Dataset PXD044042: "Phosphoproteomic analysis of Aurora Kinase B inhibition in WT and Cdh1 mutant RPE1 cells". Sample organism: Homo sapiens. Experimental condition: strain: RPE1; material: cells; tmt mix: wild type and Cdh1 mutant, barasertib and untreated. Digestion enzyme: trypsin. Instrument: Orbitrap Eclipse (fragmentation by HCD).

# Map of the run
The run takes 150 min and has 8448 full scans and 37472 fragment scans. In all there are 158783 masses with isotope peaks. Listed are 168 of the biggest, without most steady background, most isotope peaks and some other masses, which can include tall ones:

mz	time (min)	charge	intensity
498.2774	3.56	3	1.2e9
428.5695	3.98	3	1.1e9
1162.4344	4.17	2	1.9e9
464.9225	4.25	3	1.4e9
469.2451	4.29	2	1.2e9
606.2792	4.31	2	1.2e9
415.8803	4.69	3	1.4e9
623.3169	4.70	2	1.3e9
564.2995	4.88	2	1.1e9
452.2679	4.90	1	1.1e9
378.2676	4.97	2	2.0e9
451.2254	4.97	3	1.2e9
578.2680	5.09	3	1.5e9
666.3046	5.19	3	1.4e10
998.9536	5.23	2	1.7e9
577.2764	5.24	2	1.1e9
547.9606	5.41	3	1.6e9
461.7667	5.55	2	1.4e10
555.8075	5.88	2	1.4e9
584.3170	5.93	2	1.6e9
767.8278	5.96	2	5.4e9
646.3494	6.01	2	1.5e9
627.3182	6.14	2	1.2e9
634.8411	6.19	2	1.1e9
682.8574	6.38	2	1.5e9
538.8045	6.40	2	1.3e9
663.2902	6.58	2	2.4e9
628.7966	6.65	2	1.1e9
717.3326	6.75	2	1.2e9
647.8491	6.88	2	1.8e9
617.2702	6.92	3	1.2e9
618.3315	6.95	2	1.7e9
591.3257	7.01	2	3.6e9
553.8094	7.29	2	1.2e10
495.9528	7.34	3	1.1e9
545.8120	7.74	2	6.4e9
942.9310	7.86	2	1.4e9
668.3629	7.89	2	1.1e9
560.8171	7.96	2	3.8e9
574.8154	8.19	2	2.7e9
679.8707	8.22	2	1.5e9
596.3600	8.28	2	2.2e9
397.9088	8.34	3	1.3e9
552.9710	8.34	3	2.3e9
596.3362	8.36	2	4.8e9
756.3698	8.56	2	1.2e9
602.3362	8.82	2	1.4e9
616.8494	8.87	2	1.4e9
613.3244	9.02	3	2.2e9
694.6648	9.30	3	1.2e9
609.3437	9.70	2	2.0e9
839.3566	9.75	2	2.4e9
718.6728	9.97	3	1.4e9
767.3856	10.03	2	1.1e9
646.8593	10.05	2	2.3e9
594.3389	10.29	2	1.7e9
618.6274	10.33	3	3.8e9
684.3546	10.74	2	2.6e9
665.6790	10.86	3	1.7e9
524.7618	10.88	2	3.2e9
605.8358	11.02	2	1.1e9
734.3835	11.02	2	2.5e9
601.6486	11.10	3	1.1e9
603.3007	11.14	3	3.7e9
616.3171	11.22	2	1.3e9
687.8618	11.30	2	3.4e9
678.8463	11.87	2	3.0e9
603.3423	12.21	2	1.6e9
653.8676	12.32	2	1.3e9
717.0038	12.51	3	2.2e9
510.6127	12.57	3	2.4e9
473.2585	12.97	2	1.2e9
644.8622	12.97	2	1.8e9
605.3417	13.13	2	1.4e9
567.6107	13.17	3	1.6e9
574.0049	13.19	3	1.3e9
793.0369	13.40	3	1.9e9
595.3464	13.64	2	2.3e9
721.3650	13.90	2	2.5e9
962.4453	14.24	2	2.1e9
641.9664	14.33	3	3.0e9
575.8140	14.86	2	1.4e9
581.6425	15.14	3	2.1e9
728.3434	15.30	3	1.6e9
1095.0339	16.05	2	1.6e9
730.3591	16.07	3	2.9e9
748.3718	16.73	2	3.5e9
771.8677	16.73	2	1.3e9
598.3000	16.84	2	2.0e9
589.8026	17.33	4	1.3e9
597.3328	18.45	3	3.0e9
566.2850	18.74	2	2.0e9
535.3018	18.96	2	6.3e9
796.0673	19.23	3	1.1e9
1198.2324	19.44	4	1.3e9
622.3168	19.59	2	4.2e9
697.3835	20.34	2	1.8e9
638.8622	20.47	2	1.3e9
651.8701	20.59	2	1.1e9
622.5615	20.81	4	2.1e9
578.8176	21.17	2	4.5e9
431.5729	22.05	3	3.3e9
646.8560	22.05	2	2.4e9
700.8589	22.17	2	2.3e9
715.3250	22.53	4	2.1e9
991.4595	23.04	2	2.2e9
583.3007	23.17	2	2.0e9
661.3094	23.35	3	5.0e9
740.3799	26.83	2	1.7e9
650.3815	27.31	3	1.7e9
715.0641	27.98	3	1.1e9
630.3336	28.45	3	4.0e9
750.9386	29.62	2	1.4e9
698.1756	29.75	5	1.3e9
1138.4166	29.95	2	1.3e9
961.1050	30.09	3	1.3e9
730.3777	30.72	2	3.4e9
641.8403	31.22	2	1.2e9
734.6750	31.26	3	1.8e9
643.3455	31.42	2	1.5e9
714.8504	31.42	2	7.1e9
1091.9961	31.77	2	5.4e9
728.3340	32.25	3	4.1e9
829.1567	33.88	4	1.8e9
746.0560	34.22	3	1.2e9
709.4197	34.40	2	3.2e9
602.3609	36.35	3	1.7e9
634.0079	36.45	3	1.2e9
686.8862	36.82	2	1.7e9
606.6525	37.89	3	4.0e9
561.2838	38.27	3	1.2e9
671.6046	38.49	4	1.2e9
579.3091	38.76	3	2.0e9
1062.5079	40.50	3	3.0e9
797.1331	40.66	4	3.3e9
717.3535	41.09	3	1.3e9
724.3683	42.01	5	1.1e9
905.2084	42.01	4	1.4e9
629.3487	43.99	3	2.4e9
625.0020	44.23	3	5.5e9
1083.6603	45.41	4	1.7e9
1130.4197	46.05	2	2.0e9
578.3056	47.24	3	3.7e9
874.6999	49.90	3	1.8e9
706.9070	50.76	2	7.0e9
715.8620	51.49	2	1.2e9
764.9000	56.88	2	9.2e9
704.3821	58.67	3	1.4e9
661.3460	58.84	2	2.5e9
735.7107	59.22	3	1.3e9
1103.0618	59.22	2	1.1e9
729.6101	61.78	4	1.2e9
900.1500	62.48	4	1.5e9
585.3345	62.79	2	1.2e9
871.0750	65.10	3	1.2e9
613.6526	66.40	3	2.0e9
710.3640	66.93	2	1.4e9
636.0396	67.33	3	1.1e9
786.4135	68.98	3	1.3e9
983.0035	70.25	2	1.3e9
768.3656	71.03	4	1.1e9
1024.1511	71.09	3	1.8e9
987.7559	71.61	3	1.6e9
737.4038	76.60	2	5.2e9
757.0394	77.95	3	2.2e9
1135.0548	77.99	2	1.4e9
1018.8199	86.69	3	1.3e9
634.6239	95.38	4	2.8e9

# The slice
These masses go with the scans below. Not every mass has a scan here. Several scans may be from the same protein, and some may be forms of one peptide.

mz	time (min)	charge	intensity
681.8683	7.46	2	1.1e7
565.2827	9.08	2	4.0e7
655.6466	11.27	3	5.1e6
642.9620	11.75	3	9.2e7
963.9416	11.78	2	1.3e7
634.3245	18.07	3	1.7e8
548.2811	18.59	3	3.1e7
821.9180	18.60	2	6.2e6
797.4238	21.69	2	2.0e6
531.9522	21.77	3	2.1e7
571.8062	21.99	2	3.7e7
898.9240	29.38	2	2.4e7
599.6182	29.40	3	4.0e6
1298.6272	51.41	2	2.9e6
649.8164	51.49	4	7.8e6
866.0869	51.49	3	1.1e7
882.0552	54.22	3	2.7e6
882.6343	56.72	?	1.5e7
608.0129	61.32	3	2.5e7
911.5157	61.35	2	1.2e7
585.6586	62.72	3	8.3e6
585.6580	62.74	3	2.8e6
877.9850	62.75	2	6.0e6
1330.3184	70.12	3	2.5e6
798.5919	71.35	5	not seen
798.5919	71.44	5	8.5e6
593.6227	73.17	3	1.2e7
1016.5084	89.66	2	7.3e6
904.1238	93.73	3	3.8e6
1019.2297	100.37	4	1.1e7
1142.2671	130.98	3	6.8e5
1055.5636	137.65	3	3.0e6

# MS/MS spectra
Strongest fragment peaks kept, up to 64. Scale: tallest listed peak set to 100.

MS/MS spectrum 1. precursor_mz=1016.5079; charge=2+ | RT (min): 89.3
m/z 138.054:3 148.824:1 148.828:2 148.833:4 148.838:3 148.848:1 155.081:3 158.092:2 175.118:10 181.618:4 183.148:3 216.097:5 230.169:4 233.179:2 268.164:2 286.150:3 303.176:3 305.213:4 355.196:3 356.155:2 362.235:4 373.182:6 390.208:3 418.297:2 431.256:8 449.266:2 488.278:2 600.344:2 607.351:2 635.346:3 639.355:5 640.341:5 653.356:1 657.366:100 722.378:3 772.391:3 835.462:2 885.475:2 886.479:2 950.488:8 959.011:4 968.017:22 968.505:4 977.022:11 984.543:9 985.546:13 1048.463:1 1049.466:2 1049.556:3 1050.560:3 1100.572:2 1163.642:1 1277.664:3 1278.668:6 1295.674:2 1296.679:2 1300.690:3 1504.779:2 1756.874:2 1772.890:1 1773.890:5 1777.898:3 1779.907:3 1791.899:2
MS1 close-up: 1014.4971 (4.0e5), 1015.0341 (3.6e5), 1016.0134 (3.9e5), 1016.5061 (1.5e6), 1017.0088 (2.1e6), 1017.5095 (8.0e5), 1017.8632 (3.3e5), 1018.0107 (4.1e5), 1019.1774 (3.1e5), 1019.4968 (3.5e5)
Match: [TMTpro]-GSGFS[Phospho]LDVIDGPISQR
Probability correct: 0.95
Competing matches: [TMTpro]-GS[Phospho]GFSLDVIDGPISQR 0.05
Same sequence; the site is what is uncertain.
Protein: Signal-induced proliferation-associated 1-like protein 1 (SIPA1L1, O43166)
Assignments (top candidate): 175.118 = y1; 303.176 = y2; 390.208 = y3; 600.344 = y5; 657.366 = y6; 772.391 = y7; 885.475 = y8; 984.543 = y9; 362.235 = b1; 449.266 = b2; 653.356 = b4; 1048.463 = b7; 158.092 = y1-17; 286.150 = y2-17; 373.182 = y3-17; 639.355 = y6-18; 640.341 = y6-17; 431.256 = b2-18; 488.278 = b3-18; 635.346 = b4-18; 722.378 = b5-98; 835.462 = b6-98; 950.488 = b7-98; 1049.556 = b8-98; 1277.664 = b10-98; 155.081 = internal GP; 216.097 = internal SQ; 268.164 = internal GPI; 355.196 = internal GPIS; 305.213 = whole tag; 886.479 = y8 iso1; 1049.466 = b7 iso1; 1050.560 = b8-98 iso1

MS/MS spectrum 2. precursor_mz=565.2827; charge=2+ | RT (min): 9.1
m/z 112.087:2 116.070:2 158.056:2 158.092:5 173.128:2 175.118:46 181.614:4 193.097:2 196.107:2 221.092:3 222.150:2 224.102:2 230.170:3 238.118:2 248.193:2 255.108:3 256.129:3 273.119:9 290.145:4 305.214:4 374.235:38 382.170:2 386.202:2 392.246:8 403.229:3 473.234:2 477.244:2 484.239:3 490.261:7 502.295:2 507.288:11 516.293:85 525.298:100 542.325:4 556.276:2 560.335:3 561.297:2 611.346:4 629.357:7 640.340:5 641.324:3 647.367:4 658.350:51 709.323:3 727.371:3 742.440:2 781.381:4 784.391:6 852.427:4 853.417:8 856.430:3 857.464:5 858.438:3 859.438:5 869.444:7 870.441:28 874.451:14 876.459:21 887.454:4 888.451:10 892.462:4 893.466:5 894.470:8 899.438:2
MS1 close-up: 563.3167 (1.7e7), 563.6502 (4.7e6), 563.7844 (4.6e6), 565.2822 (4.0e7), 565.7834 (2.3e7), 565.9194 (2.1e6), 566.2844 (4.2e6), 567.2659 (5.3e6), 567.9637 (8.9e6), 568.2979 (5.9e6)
Match: [TMTpro]-S[Phospho]PASIDR
Probability correct: 0.99
Competing matches: nothing close
Protein: Signal-induced proliferation-associated 1-like protein 1 (SIPA1L1, O43166)
Assignments: 175.118 = y1; 290.145 = y2; 403.229 = y3; 490.261 = y4; 561.297 = y5; 658.350 = y6; 158.092 = y1-17; 273.119 = y2-17; 386.202 = y3-17; 473.234 = y4-17; 640.340 = y6-18; 641.324 = y6-17; 542.325 = b3-98; 629.357 = b4-98; 709.323 = b4-18; 742.440 = b5-98; 857.464 = b6-98; 516.293 = prec-98^2+; 556.276 = prec-18^2+; 238.118 = internal PAS-18; 256.129 = internal PAS; 484.239 = internal PASID; 112.087 = imm R-17; 305.214 = whole tag

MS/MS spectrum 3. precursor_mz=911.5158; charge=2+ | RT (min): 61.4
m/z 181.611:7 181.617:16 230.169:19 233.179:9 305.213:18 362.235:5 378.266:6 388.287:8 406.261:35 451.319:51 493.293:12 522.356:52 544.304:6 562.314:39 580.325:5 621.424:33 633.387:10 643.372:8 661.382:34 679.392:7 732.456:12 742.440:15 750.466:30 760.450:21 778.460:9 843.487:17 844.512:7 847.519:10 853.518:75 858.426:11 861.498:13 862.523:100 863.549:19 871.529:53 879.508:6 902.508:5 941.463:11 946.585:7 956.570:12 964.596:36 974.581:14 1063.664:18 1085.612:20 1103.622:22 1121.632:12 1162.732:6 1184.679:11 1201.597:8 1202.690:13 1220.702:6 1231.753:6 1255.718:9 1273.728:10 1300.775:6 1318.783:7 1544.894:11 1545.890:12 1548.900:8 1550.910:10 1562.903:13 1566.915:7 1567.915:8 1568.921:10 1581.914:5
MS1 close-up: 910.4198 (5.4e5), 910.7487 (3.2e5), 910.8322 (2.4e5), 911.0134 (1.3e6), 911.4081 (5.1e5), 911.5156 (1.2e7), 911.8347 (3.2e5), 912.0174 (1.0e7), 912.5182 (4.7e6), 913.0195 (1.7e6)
Match: [TMTpro]-TSS[Phospho]VVTLEVAK[TMTpro]
Probability correct: 0.99
Competing matches: nothing close
Protein: Afadin (AFDN, P55196)
Assignments: 451.319 = y1; 522.356 = y2; 621.424 = y3; 750.466 = y4; 863.549 = y5; 964.596 = y6; 1063.664 = y7; 1162.732 = y8; 406.261 = b1; 493.293 = b2; 858.426 = b5; 1201.597 = b8; 732.456 = y4-18; 946.585 = y6-18; 1231.753 = y9-98; 1318.783 = y10-98; 562.314 = b3-98; 661.382 = b4-98; 760.450 = b5-98; 861.498 = b6-98; 941.463 = b6-18; 974.581 = b7-98; 1103.622 = b8-98; 1202.690 = b9-98; 1273.728 = b10-98; 378.266 = a1; 862.523 = prec-98^2+; 902.508 = prec-18^2+; 305.213 = whole tag

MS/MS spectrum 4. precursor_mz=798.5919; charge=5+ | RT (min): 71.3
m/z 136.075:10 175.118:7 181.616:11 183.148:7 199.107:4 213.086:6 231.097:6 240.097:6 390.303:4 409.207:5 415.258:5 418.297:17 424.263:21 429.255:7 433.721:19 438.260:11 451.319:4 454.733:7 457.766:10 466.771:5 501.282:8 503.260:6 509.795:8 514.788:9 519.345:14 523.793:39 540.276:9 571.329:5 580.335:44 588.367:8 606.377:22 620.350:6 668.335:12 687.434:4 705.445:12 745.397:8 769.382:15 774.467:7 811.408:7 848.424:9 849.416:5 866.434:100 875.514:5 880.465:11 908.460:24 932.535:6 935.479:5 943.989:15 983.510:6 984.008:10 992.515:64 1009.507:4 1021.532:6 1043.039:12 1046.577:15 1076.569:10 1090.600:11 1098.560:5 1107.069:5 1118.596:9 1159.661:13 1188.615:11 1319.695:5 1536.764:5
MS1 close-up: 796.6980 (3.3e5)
Match: [TMTpro]-ITSVS[Phospho]TGNLC[Carbamidomethyl]TEEQTPPPRPEAYPIPTQTYTR
Probability correct: 0.80
Competing matches: [TMTpro]-ITSVST[Phospho]GNLC[Carbamidomethyl]TEEQTPPPRPEAYPIPTQTYTR 0.15
Same sequence; the site is what is uncertain.
Protein: Afadin (AFDN, P55196)
Assignments (top candidate): 175.118 = y1; 540.276 = y4; 668.335 = y5; 769.382 = y6; 866.434 = y7; 433.721 = y7^2+; 1076.569 = y9; 1536.764 = y13; 943.989 = y16^2+; 992.515 = y17^2+; 1043.039 = y18^2+; 1107.069 = y19^2+; 418.297 = b1; 519.345 = b2; 606.377 = b3; 705.445 = b4; 848.424 = y7-18; 849.416 = y7-17; 935.479 = y16-17^2+; 983.510 = y17-18^2+; 984.008 = y17-17^2+; 1098.560 = y19-17^2+; 588.367 = b3-18; 687.434 = b4-18; 774.467 = b5-98; 875.514 = b6-98; 932.535 = b7-98; 1046.577 = b8-98; 1159.661 = b9-98; 1319.695 = b10-98; 390.303 = a1; 199.107 = internal TP; 213.086 = internal TE-18; 231.097 = internal TE; 136.075 = imm Y

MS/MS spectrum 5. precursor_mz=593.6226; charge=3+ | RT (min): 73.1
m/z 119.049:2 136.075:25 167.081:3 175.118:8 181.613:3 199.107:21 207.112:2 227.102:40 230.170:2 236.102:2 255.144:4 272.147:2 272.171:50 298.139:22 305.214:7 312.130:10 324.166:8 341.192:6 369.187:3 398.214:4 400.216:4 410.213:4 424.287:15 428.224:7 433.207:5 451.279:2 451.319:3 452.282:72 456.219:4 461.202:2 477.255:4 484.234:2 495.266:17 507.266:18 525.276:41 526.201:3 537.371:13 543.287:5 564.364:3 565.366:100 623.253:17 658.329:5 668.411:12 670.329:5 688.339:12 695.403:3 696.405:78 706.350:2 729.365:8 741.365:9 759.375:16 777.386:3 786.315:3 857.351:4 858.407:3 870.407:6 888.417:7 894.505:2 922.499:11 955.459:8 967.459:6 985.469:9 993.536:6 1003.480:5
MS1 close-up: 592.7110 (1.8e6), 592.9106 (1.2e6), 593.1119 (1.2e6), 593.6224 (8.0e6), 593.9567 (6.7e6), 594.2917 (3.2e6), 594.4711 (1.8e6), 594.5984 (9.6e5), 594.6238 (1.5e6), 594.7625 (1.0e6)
Match: [TMTpro]-FLMPEAYPSS[Phospho]PR
Probability correct: 0.95
Competing matches: nothing close
Protein: Signal-induced proliferation-associated 1-like protein 1 (SIPA1L1, O43166)
Assignments: 175.118 = y1; 272.171 = y2; 526.201 = y4; 623.253 = y5; 312.130 = y5^2+; 786.315 = y6; 857.351 = y7; 452.282 = b1; 565.366 = b2; 696.405 = b3; 922.499 = b5; 993.536 = b6; 255.144 = y2-17; 341.192 = y3-98; 428.224 = y4-98; 525.276 = y5-98; 688.339 = y6-98; 759.375 = y7-98; 888.417 = y8-98; 985.469 = y9-98; 424.287 = a1; 537.371 = a2; 668.411 = a3; 894.505 = a5; 199.107 = internal PE-28; 227.102 = internal PE; 298.139 = internal PEA; 461.202 = internal PEAY; 136.075 = imm Y; 305.214 = whole tag

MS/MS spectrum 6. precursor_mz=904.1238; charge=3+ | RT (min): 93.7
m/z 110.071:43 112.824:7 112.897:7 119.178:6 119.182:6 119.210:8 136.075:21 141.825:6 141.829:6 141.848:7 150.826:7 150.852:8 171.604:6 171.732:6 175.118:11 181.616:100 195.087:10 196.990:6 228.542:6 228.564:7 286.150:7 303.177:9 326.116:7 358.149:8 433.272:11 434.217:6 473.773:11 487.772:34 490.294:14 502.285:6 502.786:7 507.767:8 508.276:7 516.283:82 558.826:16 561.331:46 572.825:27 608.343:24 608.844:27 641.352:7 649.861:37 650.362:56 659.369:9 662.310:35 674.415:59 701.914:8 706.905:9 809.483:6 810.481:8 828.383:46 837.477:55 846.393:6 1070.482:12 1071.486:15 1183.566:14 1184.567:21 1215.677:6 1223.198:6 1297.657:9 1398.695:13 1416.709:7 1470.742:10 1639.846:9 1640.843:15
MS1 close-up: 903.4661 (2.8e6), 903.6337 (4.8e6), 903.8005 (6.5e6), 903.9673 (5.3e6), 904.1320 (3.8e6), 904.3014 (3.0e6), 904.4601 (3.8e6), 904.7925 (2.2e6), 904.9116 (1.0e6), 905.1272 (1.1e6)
Match: [TMTpro]-QGAIYHGLATLLNQPS[Phospho]PMMQR
Probability correct: 0.95
Competing matches: [TMTpro]-QGAIYHGLAT[Phospho]LLNQPSPMMQR 0.05
Same sequence; the site is what is uncertain.
Protein: Afadin (AFDN, P55196)
Assignments (top candidate): 175.118 = y1; 303.177 = y2; 434.217 = y3; 662.310 = y5; 433.272 = b1; 490.294 = b2; 561.331 = b3; 674.415 = b4; 837.477 = b5; 487.772 = b6^2+; 516.283 = b7^2+; 572.825 = b8^2+; 1215.677 = b9; 608.343 = b9^2+; 286.150 = y2-17; 828.383 = y7-98; 1070.482 = y9-98; 1183.566 = y10-98; 507.767 = b7-17^2+; 649.861 = b10-18^2+; 809.483 = a5; 195.087 = internal HG; 358.149 = internal YHG; 110.071 = imm H; 136.075 = imm Y; 608.844 = b9^2+ iso1; 650.362 = b10-18^2+ iso1; 1071.486 = y9-98 iso1

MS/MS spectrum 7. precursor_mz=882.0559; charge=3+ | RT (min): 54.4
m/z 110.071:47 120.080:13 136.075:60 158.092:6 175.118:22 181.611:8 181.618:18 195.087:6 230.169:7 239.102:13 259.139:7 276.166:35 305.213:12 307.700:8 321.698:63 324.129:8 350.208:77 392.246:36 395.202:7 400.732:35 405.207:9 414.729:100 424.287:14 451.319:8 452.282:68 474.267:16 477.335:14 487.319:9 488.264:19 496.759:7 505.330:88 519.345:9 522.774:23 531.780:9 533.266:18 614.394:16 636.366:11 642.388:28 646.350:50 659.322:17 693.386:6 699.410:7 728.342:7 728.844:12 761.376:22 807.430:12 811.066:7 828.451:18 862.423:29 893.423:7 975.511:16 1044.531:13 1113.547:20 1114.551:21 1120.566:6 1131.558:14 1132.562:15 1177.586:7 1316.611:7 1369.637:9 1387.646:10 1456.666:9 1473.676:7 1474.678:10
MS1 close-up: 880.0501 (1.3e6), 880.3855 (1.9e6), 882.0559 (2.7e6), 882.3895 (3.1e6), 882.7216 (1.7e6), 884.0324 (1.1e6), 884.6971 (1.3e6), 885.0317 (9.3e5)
Match: [TMTpro]-SLHGEFSAS[Phospho]DSS[Phospho]LTDIQETR
Probability correct: 0.65
Competing matches: [TMTpro]-SLHGEFS[Phospho]ASDS[Phospho]SLTDIQETR 0.15; [TMTpro]-SLHGEFSAS[Phospho]DSSLT[Phospho]DIQETR 0.15; [TMTpro]-SLHGEFS[Phospho]ASDSS[Phospho]LTDIQETR 0.05
Same sequence; the site is what is uncertain.
Protein: Signal-induced proliferation-associated 1-like protein 1 (SIPA1L1, O43166)
Assignments (top candidate): 175.118 = y1; 276.166 = y2; 405.207 = y3; 533.266 = y4; 646.350 = y5; 761.376 = y6; 862.423 = y7; 392.246 = b1; 505.330 = b2; 642.388 = b3; 321.698 = b3^2+; 699.410 = b4; 350.208 = b4^2+; 828.451 = b5; 414.729 = b5^2+; 975.511 = b6; 488.264 = b6^2+; 531.780 = b7^2+; 158.092 = y1-17; 259.139 = y2-17; 1131.558 = y10-98; 487.319 = b2-18; 522.774 = b7-18^2+; 659.322 = b10-98^2+; 477.335 = a2; 614.394 = a3; 195.087 = internal HG; 324.129 = internal HGE; 110.071 = imm H; 120.080 = imm F; 305.213 = whole tag; 1132.562 = y10-98 iso1
Another precursor seems to contribute: [TMTpro]-FPSGNQGGAGPSQGSGGGTGGSVYTEDNDDDLYG, 4+, precursor 881.89. Ions: 239.102 = y2; 636.366 = b3; 693.386 = b4; 807.430 = b5; 1120.566 = b9; 1177.586 = b10

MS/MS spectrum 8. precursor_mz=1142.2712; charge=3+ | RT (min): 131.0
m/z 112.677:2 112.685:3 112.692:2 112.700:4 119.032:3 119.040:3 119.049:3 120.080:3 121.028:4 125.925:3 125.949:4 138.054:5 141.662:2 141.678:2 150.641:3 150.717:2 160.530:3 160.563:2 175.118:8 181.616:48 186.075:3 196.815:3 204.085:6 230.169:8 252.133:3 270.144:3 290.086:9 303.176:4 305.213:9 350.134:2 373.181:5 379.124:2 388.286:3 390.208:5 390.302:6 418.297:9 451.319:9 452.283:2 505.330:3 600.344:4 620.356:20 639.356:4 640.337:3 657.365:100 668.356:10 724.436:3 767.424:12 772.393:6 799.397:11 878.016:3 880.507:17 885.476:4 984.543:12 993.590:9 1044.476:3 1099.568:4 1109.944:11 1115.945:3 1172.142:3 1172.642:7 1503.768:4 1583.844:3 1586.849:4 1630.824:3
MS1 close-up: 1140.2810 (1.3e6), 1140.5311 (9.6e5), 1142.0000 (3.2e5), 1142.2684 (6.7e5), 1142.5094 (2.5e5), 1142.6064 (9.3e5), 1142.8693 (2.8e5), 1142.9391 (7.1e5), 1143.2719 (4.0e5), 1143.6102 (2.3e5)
Against scan 1, the neutral mass is about 1392.79 Da heavier. Shared peaks include scan 1's y1, y2, y3, y5, y6, y7, y8 and y9.
Match: [TMTpro]-LSDFLITGGGK[TMTpro]GS[Phospho]GFSLDVIDGPISQR
Probability correct: 0.75
Competing matches: [TMTpro]-LSDFLITGGGK[TMTpro]GSGFS[Phospho]LDVIDGPISQR 0.15; [TMTpro]-LSDFLIT[Phospho]GGGK[TMTpro]GSGFSLDVIDGPISQR 0.05
Same sequence; the site is what is uncertain.
Protein: Signal-induced proliferation-associated 1-like protein 1 (SIPA1L1, O43166)
Assignments (top candidate): 175.118 = y1; 303.176 = y2; 390.208 = y3; 600.344 = y5; 657.365 = y6; 772.393 = y7; 885.476 = y8; 984.543 = y9; 1099.568 = y10; 1503.768 = y14; 418.297 = b1; 505.330 = b2; 620.356 = b3; 767.424 = b4; 880.507 = b5; 993.590 = b6; 878.016 = b12^2+; 373.181 = y3-17; 639.356 = y6-18; 640.337 = y6-17; 1172.142 = b18-98^2+; 390.302 = a1; 350.134 = internal SDF; 120.080 = imm F; 305.213 = whole tag; 1172.642 = b18-98^2+ iso1

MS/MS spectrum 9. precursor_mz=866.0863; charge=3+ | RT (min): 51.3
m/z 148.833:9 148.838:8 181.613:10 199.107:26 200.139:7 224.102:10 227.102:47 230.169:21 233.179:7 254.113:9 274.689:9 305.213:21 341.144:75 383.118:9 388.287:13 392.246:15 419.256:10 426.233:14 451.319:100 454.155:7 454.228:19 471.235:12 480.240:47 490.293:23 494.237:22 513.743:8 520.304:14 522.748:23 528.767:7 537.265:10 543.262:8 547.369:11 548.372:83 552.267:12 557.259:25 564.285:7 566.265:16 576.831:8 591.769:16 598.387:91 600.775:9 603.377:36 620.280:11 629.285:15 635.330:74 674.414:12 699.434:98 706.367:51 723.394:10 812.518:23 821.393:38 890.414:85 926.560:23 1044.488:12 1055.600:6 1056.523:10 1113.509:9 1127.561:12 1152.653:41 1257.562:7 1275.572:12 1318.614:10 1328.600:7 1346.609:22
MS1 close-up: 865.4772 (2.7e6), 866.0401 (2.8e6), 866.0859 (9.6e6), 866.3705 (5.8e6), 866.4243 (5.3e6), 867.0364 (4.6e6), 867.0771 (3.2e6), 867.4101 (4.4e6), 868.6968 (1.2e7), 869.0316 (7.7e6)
Match: [TMTpro]-SQDADS[Phospho]PGSSGAPENLTFK[TMTpro]
Probability correct: 0.99
Competing matches: nothing close
Protein: Afadin (AFDN, P55196)
Assignments: 451.319 = y1; 598.387 = y2; 699.434 = y3; 812.518 = y4; 926.560 = y5; 1055.600 = y6; 1152.653 = y7; 576.831 = y7^2+; 392.246 = b1; 520.304 = b2; 635.330 = b3; 706.367 = b4; 821.393 = b5; 890.414 = b6-98; 1044.488 = b8-98; 1275.572 = b11-98; 1346.609 = b12-98; 199.107 = internal PE-28; 227.102 = internal PE; 341.144 = internal PEN; 454.228 = internal PENL; 305.213 = whole tag

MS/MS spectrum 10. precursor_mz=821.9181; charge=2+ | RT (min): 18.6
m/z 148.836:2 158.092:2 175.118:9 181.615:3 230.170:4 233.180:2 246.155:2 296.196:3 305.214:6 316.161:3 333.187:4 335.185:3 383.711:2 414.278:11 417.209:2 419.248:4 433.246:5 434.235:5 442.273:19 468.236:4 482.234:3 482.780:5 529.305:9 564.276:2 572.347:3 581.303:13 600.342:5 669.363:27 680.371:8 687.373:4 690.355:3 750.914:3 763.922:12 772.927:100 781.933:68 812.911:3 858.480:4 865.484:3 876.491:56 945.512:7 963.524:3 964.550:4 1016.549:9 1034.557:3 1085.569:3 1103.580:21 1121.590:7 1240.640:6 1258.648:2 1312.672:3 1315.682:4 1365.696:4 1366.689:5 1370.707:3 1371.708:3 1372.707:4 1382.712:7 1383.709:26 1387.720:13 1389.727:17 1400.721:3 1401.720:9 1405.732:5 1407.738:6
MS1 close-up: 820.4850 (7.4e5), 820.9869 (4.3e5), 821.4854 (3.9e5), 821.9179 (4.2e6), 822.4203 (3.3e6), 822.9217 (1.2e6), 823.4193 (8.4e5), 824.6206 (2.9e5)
Match: [TMTpro]-HSAS[Phospho]PVVFTSAR
Probability correct: 0.99
Competing matches: nothing close
Protein: Signal-induced proliferation-associated 1-like protein 1 (SIPA1L1, O43166)
Assignments: 175.118 = y1; 246.155 = y2; 333.187 = y3; 434.235 = y4; 581.303 = y5; 680.371 = y6; 876.491 = y8; 442.273 = b1; 529.305 = b2; 600.342 = b3; 482.234 = b6^2+; 158.092 = y1-17; 316.161 = y3-17; 417.209 = y4-17; 564.276 = y5-17; 858.480 = y8-18; 945.512 = y9-98; 1016.549 = y10-98; 1103.580 = y11-98; 669.363 = b4-98; 865.484 = b6-98; 433.246 = b6-98^2+; 964.550 = b7-98; 482.780 = b7-98^2+; 414.278 = a1; 572.347 = a3; 772.927 = prec-98^2+; 812.911 = prec-18^2+; 296.196 = internal PVV; 305.214 = whole tag

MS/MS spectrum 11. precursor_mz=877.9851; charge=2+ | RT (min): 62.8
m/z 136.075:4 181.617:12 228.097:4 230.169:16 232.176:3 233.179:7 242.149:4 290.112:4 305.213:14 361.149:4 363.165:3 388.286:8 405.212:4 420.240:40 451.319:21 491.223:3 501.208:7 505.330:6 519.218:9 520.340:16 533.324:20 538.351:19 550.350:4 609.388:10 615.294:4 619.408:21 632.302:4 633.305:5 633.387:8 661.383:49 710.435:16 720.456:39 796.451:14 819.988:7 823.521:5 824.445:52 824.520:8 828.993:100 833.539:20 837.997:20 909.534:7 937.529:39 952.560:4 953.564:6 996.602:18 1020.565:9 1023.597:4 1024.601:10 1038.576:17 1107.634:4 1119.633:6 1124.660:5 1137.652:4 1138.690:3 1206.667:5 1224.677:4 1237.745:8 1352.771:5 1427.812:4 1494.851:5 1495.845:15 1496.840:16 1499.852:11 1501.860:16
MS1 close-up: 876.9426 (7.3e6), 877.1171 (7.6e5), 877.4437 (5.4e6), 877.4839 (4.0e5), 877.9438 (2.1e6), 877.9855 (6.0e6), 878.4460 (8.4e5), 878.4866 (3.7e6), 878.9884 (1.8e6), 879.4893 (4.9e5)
Match: [TMTpro]-DLQYITVS[Phospho]K[TMTpro]
Probability correct: 0.99
Competing matches: nothing close
Protein: Afadin (AFDN, P55196)
Assignments: 451.319 = y1; 420.240 = b1; 533.324 = b2; 661.383 = b3; 824.445 = b4; 937.529 = b5; 1038.576 = b6; 1137.652 = b7; 520.340 = y2-98; 619.408 = y3-98; 720.456 = y4-98; 833.539 = y5-98; 996.602 = y6-98; 1124.660 = y7-98; 1237.745 = y8-98; 1020.565 = b6-18; 1119.633 = b7-18; 1206.667 = b8-98; 505.330 = a2; 633.387 = a3; 796.451 = a4; 909.534 = a5; 828.993 = prec-98^2+; 242.149 = internal LQ; 405.212 = internal LQY; 136.075 = imm Y; 305.213 = whole tag

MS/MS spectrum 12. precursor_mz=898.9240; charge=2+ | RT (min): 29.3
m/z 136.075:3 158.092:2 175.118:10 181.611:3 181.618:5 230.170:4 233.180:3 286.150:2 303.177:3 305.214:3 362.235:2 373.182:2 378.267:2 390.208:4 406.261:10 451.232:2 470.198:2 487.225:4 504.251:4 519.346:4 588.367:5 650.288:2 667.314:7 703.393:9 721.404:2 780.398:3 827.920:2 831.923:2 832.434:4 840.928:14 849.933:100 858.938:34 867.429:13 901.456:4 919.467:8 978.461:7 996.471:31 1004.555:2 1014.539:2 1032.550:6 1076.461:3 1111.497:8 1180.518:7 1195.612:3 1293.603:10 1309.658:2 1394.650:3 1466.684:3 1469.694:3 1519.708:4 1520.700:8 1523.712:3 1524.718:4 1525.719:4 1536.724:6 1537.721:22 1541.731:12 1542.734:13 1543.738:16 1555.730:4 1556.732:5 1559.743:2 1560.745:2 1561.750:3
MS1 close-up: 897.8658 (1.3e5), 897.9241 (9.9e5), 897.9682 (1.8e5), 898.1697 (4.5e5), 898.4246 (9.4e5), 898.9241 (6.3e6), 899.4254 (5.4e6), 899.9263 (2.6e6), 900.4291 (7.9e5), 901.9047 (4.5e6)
Match: [TMTpro]-TLS[Phospho]DESIYNSQR
Probability correct: 0.99
Competing matches: nothing close
Protein: Signal-induced proliferation-associated 1-like protein 1 (SIPA1L1, O43166)
Assignments: 175.118 = y1; 303.177 = y2; 390.208 = y3; 504.251 = y4; 667.314 = y5; 780.398 = y6; 867.429 = y7; 996.471 = y8; 1111.497 = y9; 406.261 = b1; 519.346 = b2; 158.092 = y1-17; 286.150 = y2-17; 373.182 = y3-17; 487.225 = y4-17; 650.288 = y5-17; 978.461 = y8-18; 1180.518 = y10-98; 588.367 = b3-98; 703.393 = b4-98; 832.434 = b5-98; 919.467 = b6-98; 1032.550 = b7-98; 1195.612 = b8-98; 1309.658 = b9-98; 378.267 = a1; 849.933 = prec-98^2+; 136.075 = imm Y; 305.214 = whole tag

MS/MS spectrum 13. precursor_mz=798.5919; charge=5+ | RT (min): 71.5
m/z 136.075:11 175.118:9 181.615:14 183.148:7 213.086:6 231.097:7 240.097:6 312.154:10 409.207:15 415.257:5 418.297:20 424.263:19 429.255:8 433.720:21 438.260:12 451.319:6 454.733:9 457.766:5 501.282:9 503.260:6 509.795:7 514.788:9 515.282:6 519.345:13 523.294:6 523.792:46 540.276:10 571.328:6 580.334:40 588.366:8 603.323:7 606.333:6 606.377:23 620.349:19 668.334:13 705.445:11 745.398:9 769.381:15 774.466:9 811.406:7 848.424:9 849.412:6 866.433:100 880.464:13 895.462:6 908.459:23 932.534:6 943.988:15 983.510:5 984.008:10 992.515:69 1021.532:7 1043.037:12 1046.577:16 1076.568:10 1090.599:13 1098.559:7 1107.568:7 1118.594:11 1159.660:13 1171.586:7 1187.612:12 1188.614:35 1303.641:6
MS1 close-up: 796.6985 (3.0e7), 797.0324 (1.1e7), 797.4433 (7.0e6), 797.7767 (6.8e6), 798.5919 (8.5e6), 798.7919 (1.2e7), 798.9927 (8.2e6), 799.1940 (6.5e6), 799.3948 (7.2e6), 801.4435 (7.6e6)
Match: [TMTpro]-ITSVS[Phospho]TGNLC[Carbamidomethyl]TEEQTPPPRPEAYPIPTQTYTR
Probability correct: 0.80
Competing matches: [TMTpro]-ITSVST[Phospho]GNLC[Carbamidomethyl]TEEQTPPPRPEAYPIPTQTYTR 0.15
Same sequence; the site is what is uncertain.
Protein: Afadin (AFDN, P55196)
Assignments (top candidate): 175.118 = y1; 540.276 = y4; 668.334 = y5; 769.381 = y6; 866.433 = y7; 433.720 = y7^2+; 1076.568 = y9; 895.462 = y15^2+; 943.988 = y16^2+; 992.515 = y17^2+; 1043.037 = y18^2+; 1171.586 = y20^2+; 418.297 = b1; 519.345 = b2; 606.377 = b3; 705.445 = b4; 848.424 = y7-18; 849.412 = y7-17; 983.510 = y17-18^2+; 984.008 = y17-17^2+; 1098.559 = y19-17^2+; 588.366 = b3-18; 774.466 = b5-98; 932.534 = b7-98; 1046.577 = b8-98; 1159.660 = b9-98; 213.086 = internal TE-18; 231.097 = internal TE; 136.075 = imm Y

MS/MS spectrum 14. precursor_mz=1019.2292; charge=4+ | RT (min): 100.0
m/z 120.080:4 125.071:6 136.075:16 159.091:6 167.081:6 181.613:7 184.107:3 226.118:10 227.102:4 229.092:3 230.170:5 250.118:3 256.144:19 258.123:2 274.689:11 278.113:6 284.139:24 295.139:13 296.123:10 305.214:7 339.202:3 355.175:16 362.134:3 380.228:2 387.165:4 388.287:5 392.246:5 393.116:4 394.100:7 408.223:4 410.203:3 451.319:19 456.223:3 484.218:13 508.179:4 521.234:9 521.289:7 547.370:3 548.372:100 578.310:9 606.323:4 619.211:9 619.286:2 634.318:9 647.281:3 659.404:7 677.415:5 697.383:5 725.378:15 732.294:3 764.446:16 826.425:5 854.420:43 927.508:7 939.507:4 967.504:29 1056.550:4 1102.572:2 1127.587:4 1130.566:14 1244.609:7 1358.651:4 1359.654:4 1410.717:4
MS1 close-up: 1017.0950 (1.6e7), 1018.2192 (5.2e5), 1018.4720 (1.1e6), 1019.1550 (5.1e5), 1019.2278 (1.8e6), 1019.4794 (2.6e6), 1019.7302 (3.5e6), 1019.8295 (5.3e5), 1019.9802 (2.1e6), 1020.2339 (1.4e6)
Match: [TMTpro]-SEGFELYNNSTQNGS[Phospho]PESPQLPWAEYSEPK[TMTpro]
Probability correct: 0.40
Competing matches: [TMTpro]-SEGFELYNNSTQNGSPES[Phospho]PQLPWAEYSEPK[TMTpro] 0.40; [TMTpro]-SEGFELYNNS[Phospho]TQNGSPESPQLPWAEYSEPK[TMTpro] 0.10; [TMTpro]-SEGFELYNNST[Phospho]QNGSPESPQLPWAEYSEPK[TMTpro] 0.05
Same sequence; the site is what is uncertain.
Protein: Afadin (AFDN, P55196)
Assignments (top candidate): 451.319 = y1; 548.372 = y2; 274.689 = y2^2+; 677.415 = y3; 764.446 = y4; 927.508 = y5; 1056.550 = y6; 1127.587 = y7; 1410.717 = y9; 392.246 = b1; 521.289 = b2; 578.310 = b3; 725.378 = b4; 854.420 = b5; 967.504 = b6; 1130.566 = b7; 1244.609 = b8; 1358.651 = b9; 659.404 = y3-18; 697.383 = a4; 826.425 = a5; 939.507 = a6; 1102.572 = a7; 226.118 = internal PQ; 227.102 = internal PE; 229.092 = internal NN; 250.118 = internal YN-28; 256.144 = internal PW-28; 258.123 = internal WA; 278.113 = internal YN; 284.139 = internal PW; 339.202 = internal PQL; 355.175 = internal PWA; 387.165 = internal WAE; 394.100 = internal S[Phospho]PE; 484.218 = internal PWAE; 647.281 = internal PWAEY; 120.080 = imm F; 136.075 = imm Y; 159.091 = imm W; 305.214 = whole tag; 1359.654 = b9 iso1

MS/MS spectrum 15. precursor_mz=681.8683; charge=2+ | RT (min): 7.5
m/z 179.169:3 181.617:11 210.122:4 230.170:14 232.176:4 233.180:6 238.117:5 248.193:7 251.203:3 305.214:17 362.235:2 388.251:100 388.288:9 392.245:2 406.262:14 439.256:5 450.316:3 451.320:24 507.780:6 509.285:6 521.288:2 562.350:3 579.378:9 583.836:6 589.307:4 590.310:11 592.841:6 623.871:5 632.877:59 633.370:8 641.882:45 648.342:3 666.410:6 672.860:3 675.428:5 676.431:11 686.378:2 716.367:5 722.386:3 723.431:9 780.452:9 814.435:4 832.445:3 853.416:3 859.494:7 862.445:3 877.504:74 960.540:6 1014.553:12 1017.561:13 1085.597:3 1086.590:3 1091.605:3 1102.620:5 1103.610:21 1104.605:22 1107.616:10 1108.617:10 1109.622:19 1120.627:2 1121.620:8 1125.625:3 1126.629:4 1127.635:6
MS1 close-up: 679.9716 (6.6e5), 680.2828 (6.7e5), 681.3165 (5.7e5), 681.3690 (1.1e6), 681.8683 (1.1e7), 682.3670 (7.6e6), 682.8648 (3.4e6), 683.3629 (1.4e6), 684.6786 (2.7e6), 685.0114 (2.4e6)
Match: [TMTpro]-T[Phospho]PGGSQK[TMTpro]
Probability correct: 0.99
Competing matches: nothing close
Protein: U2 snRNP-associated SURP motif-containing protein (U2SURP, O15042)
Assignments: 451.320 = y1; 579.378 = y2; 666.410 = y3; 723.431 = y4; 780.452 = y5; 877.504 = y6; 439.256 = y6^2+; 562.350 = y2-17; 859.494 = y6-18; 686.378 = b5-98; 814.435 = b6-98; 632.877 = prec-98^2+; 672.860 = prec-18^2+; 305.214 = whole tag

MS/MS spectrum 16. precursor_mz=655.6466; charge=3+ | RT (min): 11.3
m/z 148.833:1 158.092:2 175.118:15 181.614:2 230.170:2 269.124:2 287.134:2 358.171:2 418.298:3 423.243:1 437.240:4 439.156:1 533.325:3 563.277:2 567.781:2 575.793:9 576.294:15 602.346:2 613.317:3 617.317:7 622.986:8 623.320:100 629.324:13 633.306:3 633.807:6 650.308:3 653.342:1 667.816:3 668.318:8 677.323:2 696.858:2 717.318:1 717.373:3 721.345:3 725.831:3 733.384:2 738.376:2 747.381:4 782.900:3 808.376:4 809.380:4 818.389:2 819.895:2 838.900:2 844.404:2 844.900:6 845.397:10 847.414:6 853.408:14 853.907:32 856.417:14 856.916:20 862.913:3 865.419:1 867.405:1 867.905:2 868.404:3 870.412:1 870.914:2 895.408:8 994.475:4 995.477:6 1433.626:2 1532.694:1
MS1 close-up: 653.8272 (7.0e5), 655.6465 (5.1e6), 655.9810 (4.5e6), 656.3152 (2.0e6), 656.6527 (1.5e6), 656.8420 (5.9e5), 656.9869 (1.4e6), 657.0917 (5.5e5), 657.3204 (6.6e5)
Match: [TMTpro]-LDS[Phospho]DRVSSASSTAER
Probability correct: 0.99
Competing matches: nothing close
Protein: Afadin (AFDN, P55196)
Assignments: 175.118 = y1; 563.277 = y5; 650.308 = y6; 721.345 = y7; 808.376 = y8; 895.408 = y9; 994.475 = y10; 575.793 = y11^2+; 633.306 = y12^2+; 418.298 = b1; 533.325 = b2; 158.092 = y1-17; 287.134 = y2-17; 358.171 = y3-17; 667.816 = y13-98^2+; 602.346 = b3-98; 717.373 = b4-98; 437.240 = b5-98^2+; 622.986 = prec-98^3+

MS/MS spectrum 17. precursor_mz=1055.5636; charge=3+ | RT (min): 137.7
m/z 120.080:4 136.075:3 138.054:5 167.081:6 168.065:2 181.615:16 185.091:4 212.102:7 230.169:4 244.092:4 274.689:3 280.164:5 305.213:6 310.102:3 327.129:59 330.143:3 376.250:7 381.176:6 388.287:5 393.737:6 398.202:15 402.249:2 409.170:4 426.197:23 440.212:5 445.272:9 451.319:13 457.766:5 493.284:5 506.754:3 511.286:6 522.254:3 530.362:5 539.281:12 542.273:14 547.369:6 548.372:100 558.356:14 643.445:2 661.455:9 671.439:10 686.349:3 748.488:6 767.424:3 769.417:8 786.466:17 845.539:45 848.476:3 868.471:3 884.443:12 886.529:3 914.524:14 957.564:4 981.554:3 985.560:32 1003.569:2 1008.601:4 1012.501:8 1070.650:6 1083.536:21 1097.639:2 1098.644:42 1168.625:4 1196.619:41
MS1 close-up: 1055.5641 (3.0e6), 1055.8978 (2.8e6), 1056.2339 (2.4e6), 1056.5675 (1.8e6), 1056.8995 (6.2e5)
Match: [TMTpro]-AS[Phospho]LLDQALPNDVLFSSTYPSLPK[TMTpro]
Probability correct: 0.99
Competing matches: nothing close
Protein: Signal-induced proliferation-associated 1-like protein 1 (SIPA1L1, O43166)
Assignments: 451.319 = y1; 548.372 = y2; 274.689 = y2^2+; 661.455 = y3; 748.488 = y4; 845.539 = y5; 1008.601 = y6; 376.250 = b1; 769.417 = b4; 884.443 = b5; 1012.501 = b6; 1083.536 = b7; 1196.619 = b8; 530.362 = y2-18; 643.445 = y3-18; 445.272 = b2-98; 558.356 = b3-98; 671.439 = b4-98; 786.466 = b5-98; 914.524 = b6-98; 985.560 = b7-98; 1098.644 = b8-98; 1168.625 = a8; 167.081 = internal PS-18; 185.091 = internal PS; 212.102 = internal PN; 244.092 = internal DQ; 327.129 = internal PND; 426.197 = internal PNDV; 440.212 = internal LPND; 539.281 = internal PNDVL; 686.349 = internal PNDVLF; 120.080 = imm F; 136.075 = imm Y; 305.213 = whole tag

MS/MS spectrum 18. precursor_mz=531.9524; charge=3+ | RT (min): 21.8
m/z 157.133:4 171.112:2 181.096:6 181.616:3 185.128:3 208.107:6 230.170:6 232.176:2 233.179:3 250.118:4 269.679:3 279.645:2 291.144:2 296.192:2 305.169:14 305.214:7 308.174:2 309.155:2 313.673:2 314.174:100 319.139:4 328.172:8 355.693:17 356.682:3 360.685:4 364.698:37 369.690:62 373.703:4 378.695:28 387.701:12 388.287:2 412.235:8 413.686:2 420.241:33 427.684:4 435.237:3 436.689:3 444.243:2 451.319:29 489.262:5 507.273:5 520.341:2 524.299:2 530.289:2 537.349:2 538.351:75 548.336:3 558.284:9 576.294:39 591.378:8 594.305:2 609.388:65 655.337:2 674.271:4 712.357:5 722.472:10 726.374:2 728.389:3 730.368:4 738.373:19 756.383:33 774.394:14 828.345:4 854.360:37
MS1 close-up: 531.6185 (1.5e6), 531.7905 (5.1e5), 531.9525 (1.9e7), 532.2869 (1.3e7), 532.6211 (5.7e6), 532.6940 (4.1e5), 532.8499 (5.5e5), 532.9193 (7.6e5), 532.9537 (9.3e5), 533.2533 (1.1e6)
Match: [TMTpro]-DSS[Phospho]PTLASK[TMTpro]
Probability correct: 0.98
Competing matches: nothing close
Protein: Signal-induced proliferation-associated 1-like protein 1 (SIPA1L1, O43166)
Assignments: 451.319 = y1; 538.351 = y2; 269.679 = y2^2+; 609.388 = y3; 722.472 = y4; 420.241 = b1; 507.273 = b2; 674.271 = b3; 520.341 = y2-18; 591.378 = y3-18; 296.192 = y3-18^2+; 489.262 = b2-18; 576.294 = b3-98; 774.394 = b5-98; 854.360 = b5-18; 157.133 = internal LA-28; 185.128 = internal LA; 305.214 = whole tag

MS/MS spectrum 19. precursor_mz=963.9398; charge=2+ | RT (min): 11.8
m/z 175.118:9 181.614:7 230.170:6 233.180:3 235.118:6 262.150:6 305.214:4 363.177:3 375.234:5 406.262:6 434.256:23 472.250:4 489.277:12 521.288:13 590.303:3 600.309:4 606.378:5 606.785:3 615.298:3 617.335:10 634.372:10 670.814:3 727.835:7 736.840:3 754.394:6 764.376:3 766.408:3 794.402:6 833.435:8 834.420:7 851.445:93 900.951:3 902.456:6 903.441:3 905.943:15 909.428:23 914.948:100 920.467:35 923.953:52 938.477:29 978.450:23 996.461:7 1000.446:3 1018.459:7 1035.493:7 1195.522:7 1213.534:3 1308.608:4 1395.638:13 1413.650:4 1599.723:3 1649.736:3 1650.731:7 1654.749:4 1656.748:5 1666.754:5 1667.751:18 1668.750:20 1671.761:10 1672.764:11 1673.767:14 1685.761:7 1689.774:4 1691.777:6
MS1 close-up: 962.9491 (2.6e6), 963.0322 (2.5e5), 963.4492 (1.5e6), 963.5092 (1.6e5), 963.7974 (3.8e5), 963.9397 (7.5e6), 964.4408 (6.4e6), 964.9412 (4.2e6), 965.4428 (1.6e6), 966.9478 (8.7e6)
Match: [TMTpro]-ESLC[Carbamidomethyl]DS[Phospho]PHQNLSR
Probability correct: 0.99
Competing matches: nothing close
Protein: U2 snRNP-associated SURP motif-containing protein (U2SURP, O15042)
Assignments: 175.118 = y1; 262.150 = y2; 375.234 = y3; 489.277 = y4; 617.335 = y5; 754.394 = y6; 851.445 = y7; 434.256 = b1; 521.288 = b2; 634.372 = b3; 794.402 = b4; 909.428 = b5; 472.250 = y4-17; 600.309 = y5-17; 833.435 = y7-18; 834.420 = y7-17; 920.467 = y8-98; 1035.493 = y9-98; 1195.522 = y10-98; 1308.608 = y11-98; 1395.638 = y12-98; 978.450 = b6-98; 606.785 = b8-98^2+; 670.814 = b9-98^2+; 727.835 = b10-98^2+; 406.262 = a1; 606.378 = a3; 766.408 = a4; 914.948 = prec-98^2+; 235.118 = internal PH; 363.177 = internal PHQ; 590.303 = internal PHQNL; 305.214 = whole tag

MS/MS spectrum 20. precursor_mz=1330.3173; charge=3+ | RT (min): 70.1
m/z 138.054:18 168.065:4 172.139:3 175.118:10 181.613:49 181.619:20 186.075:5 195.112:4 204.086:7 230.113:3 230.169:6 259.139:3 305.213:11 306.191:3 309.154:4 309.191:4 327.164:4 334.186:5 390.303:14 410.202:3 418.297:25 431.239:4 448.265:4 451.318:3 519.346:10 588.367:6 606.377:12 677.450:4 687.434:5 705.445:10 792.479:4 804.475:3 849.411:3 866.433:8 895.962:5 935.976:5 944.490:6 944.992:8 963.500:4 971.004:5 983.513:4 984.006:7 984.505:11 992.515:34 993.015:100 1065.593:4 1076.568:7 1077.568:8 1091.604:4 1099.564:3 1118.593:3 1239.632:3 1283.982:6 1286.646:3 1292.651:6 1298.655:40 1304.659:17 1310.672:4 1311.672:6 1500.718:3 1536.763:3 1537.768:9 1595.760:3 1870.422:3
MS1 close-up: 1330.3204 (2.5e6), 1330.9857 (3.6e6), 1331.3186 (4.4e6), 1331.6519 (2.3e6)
Match: [TMTpro]-ITSVST[Phospho]GNLC[Carbamidomethyl]TEEQTPPPRPEAYPIPTQTYTR
Probability correct: 0.45
Competing matches: [TMTpro]-ITSVSTGNLC[Carbamidomethyl]TEEQT[Phospho]PPPRPEAYPIPTQTYTR 0.30; [TMTpro]-ITSVSTGNLC[Carbamidomethyl]T[Phospho]EEQTPPPRPEAYPIPTQTYTR 0.05; [TMTpro]-ITSVS[Phospho]TGNLC[Carbamidomethyl]TEEQTPPPRPEAYPIPTQTYTR 0.05
Same sequence; the site is what is uncertain.
Protein: Afadin (AFDN, P55196)
Assignments (top candidate): 175.118 = y1; 866.433 = y7; 1076.568 = y9; 1239.632 = y10; 1310.672 = y11; 1536.763 = y13; 992.515 = y17^2+; 1286.646 = y22^2+; 418.297 = b1; 519.346 = b2; 606.377 = b3; 705.445 = b4; 792.479 = b5; 259.139 = y2-17; 849.411 = y7-17; 1292.651 = y11-18; 983.513 = y17-18^2+; 984.006 = y17-17^2+; 588.367 = b3-18; 687.434 = b4-18; 1500.718 = b11-18; 390.303 = a1; 677.450 = a4; 309.154 = internal QTP-18; 327.164 = internal QTP; 448.265 = internal PPPR; 305.213 = whole tag; 984.505 = y17-17^2+ iso1; 1077.568 = y9 iso1; 1311.672 = y11 iso1

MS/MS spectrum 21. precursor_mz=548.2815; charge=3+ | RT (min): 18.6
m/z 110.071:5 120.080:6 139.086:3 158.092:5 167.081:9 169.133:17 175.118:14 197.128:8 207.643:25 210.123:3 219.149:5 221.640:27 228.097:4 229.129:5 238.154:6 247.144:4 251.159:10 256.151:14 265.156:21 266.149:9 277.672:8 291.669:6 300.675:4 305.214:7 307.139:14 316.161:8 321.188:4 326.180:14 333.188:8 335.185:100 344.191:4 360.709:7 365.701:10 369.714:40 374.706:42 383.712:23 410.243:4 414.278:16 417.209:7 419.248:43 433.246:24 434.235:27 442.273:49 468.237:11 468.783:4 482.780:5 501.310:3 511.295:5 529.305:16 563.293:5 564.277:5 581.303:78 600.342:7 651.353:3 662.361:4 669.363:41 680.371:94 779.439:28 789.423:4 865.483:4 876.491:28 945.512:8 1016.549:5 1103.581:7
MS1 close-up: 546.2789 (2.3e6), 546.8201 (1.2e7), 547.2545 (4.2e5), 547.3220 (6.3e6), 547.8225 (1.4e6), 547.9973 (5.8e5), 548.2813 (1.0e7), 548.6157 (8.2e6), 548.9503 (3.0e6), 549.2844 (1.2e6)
Same neutral mass as scan 10, in a different charge state and at about the same time. Recurring here: that scan's b2, b3, y1, y3, y4, y5, y6 and y8.
Match: [TMTpro]-HSAS[Phospho]PVVFTSAR
Probability correct: 0.99
Competing matches: nothing close
Protein: Signal-induced proliferation-associated 1-like protein 1 (SIPA1L1, O43166)
Assignments: 175.118 = y1; 333.188 = y3; 434.235 = y4; 581.303 = y5; 680.371 = y6; 779.439 = y7; 876.491 = y8; 442.273 = b1; 221.640 = b1^2+; 529.305 = b2; 265.156 = b2^2+; 600.342 = b3; 300.675 = b3^2+; 158.092 = y1-17; 229.129 = y2-17; 316.161 = y3-17; 417.209 = y4-17; 563.293 = y5-18; 564.277 = y5-17; 662.361 = y6-18; 945.512 = y9-98; 1016.549 = y10-98; 1103.581 = y11-98; 511.295 = b2-18; 256.151 = b2-18^2+; 291.669 = b3-18^2+; 669.363 = b4-98; 335.185 = b4-98^2+; 383.712 = b5-98^2+; 865.483 = b6-98; 433.246 = b6-98^2+; 482.780 = b7-98^2+; 414.278 = a1; 501.310 = a2; 169.133 = internal PV-28; 197.128 = internal PV; 219.149 = internal VF-28; 247.144 = internal VF; 110.071 = imm H; 120.080 = imm F; 305.214 = whole tag

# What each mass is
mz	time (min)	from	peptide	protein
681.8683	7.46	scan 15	[TMTpro]-T[Phospho]PGGSQK[TMTpro]	U2SURP
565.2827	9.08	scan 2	[TMTpro]-S[Phospho]PASIDR	SIPA1L1
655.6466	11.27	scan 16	[TMTpro]-LDS[Phospho]DRVSSASSTAER	AFDN
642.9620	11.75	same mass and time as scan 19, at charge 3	[TMTpro]-ESLC[Carbamidomethyl]DS[Phospho]PHQNLSR	U2SURP
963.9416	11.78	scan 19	[TMTpro]-ESLC[Carbamidomethyl]DS[Phospho]PHQNLSR	U2SURP
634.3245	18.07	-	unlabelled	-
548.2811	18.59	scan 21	[TMTpro]-HSAS[Phospho]PVVFTSAR	SIPA1L1
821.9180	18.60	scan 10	[TMTpro]-HSAS[Phospho]PVVFTSAR	SIPA1L1
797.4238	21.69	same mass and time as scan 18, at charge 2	[TMTpro]-DSS[Phospho]PTLASK[TMTpro]	SIPA1L1
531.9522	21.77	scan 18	[TMTpro]-DSS[Phospho]PTLASK[TMTpro]	SIPA1L1
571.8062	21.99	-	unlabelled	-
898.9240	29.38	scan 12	[TMTpro]-TLS[Phospho]DESIYNSQR	SIPA1L1
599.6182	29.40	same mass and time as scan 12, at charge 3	[TMTpro]-TLS[Phospho]DESIYNSQR	SIPA1L1
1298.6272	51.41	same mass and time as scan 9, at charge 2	[TMTpro]-SQDADS[Phospho]PGSSGAPENLTFK[TMTpro]	AFDN
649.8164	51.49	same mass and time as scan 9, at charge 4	[TMTpro]-SQDADS[Phospho]PGSSGAPENLTFK[TMTpro]	AFDN
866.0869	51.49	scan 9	[TMTpro]-SQDADS[Phospho]PGSSGAPENLTFK[TMTpro]	AFDN
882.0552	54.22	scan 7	[TMTpro]-SLHGEFSAS[Phospho]DSS[Phospho]LTDIQETR (site uncertain)	SIPA1L1
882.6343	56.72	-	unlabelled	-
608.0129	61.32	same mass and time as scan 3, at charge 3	[TMTpro]-TSS[Phospho]VVTLEVAK[TMTpro]	AFDN
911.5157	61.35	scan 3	[TMTpro]-TSS[Phospho]VVTLEVAK[TMTpro]	AFDN
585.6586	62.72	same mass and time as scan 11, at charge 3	[TMTpro]-DLQYITVS[Phospho]K[TMTpro]	AFDN
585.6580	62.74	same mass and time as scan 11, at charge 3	[TMTpro]-DLQYITVS[Phospho]K[TMTpro]	AFDN
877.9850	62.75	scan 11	[TMTpro]-DLQYITVS[Phospho]K[TMTpro]	AFDN
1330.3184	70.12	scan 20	[TMTpro]-ITSVST[Phospho]GNLC[Carbamidomethyl]TEEQTPPPRPEAYPIPTQTYTR (site uncertain)	AFDN
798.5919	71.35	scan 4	[TMTpro]-ITSVS[Phospho]TGNLC[Carbamidomethyl]TEEQTPPPRPEAYPIPTQTYTR (site uncertain)	AFDN
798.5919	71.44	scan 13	[TMTpro]-ITSVS[Phospho]TGNLC[Carbamidomethyl]TEEQTPPPRPEAYPIPTQTYTR (site uncertain)	AFDN
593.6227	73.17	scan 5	[TMTpro]-FLMPEAYPSS[Phospho]PR	SIPA1L1
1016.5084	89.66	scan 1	[TMTpro]-GSGFS[Phospho]LDVIDGPISQR (site uncertain)	SIPA1L1
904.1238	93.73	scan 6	[TMTpro]-QGAIYHGLATLLNQPS[Phospho]PMMQR (site uncertain)	AFDN
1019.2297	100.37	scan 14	[TMTpro]-SEGFELYNNSTQNGS[Phospho]PESPQLPWAEYSEPK[TMTpro] (site uncertain)	AFDN
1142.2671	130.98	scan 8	[TMTpro]-LSDFLITGGGK[TMTpro]GS[Phospho]GFSLDVIDGPISQR (site uncertain)	SIPA1L1
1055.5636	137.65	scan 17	[TMTpro]-AS[Phospho]LLDQALPNDVLFSSTYPSLPK[TMTpro]	SIPA1L1

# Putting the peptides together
- Scans 1, 2, 5, 7, 8, 10, 12, 17, 18 and 21: 9 peptides of Signal-induced proliferation-associated 1-like protein 1 (SIPA1L1, O43166). These scans cover residues 153-164, 243-269, 1181-1187, 1430-1441, 1583-1594, 1602-1624, 1639-1658 and 1732-1740 of its 1804 residues.
- Scans 3, 4, 6, 9, 11, 13, 14, 16 and 20: 7 peptides of Afadin (AFDN, P55196). These scans cover residues 555-569, 1081-1112, 1126-1155, 1197-1228, 1494-1502 and 1774-1792 of its 1824 residues.
- Scans 15 and 19: 2 peptides of U2 snRNP-associated SURP motif-containing protein (U2SURP, O15042). These scans cover residues 5-11 and 62-74 of its 1029 residues.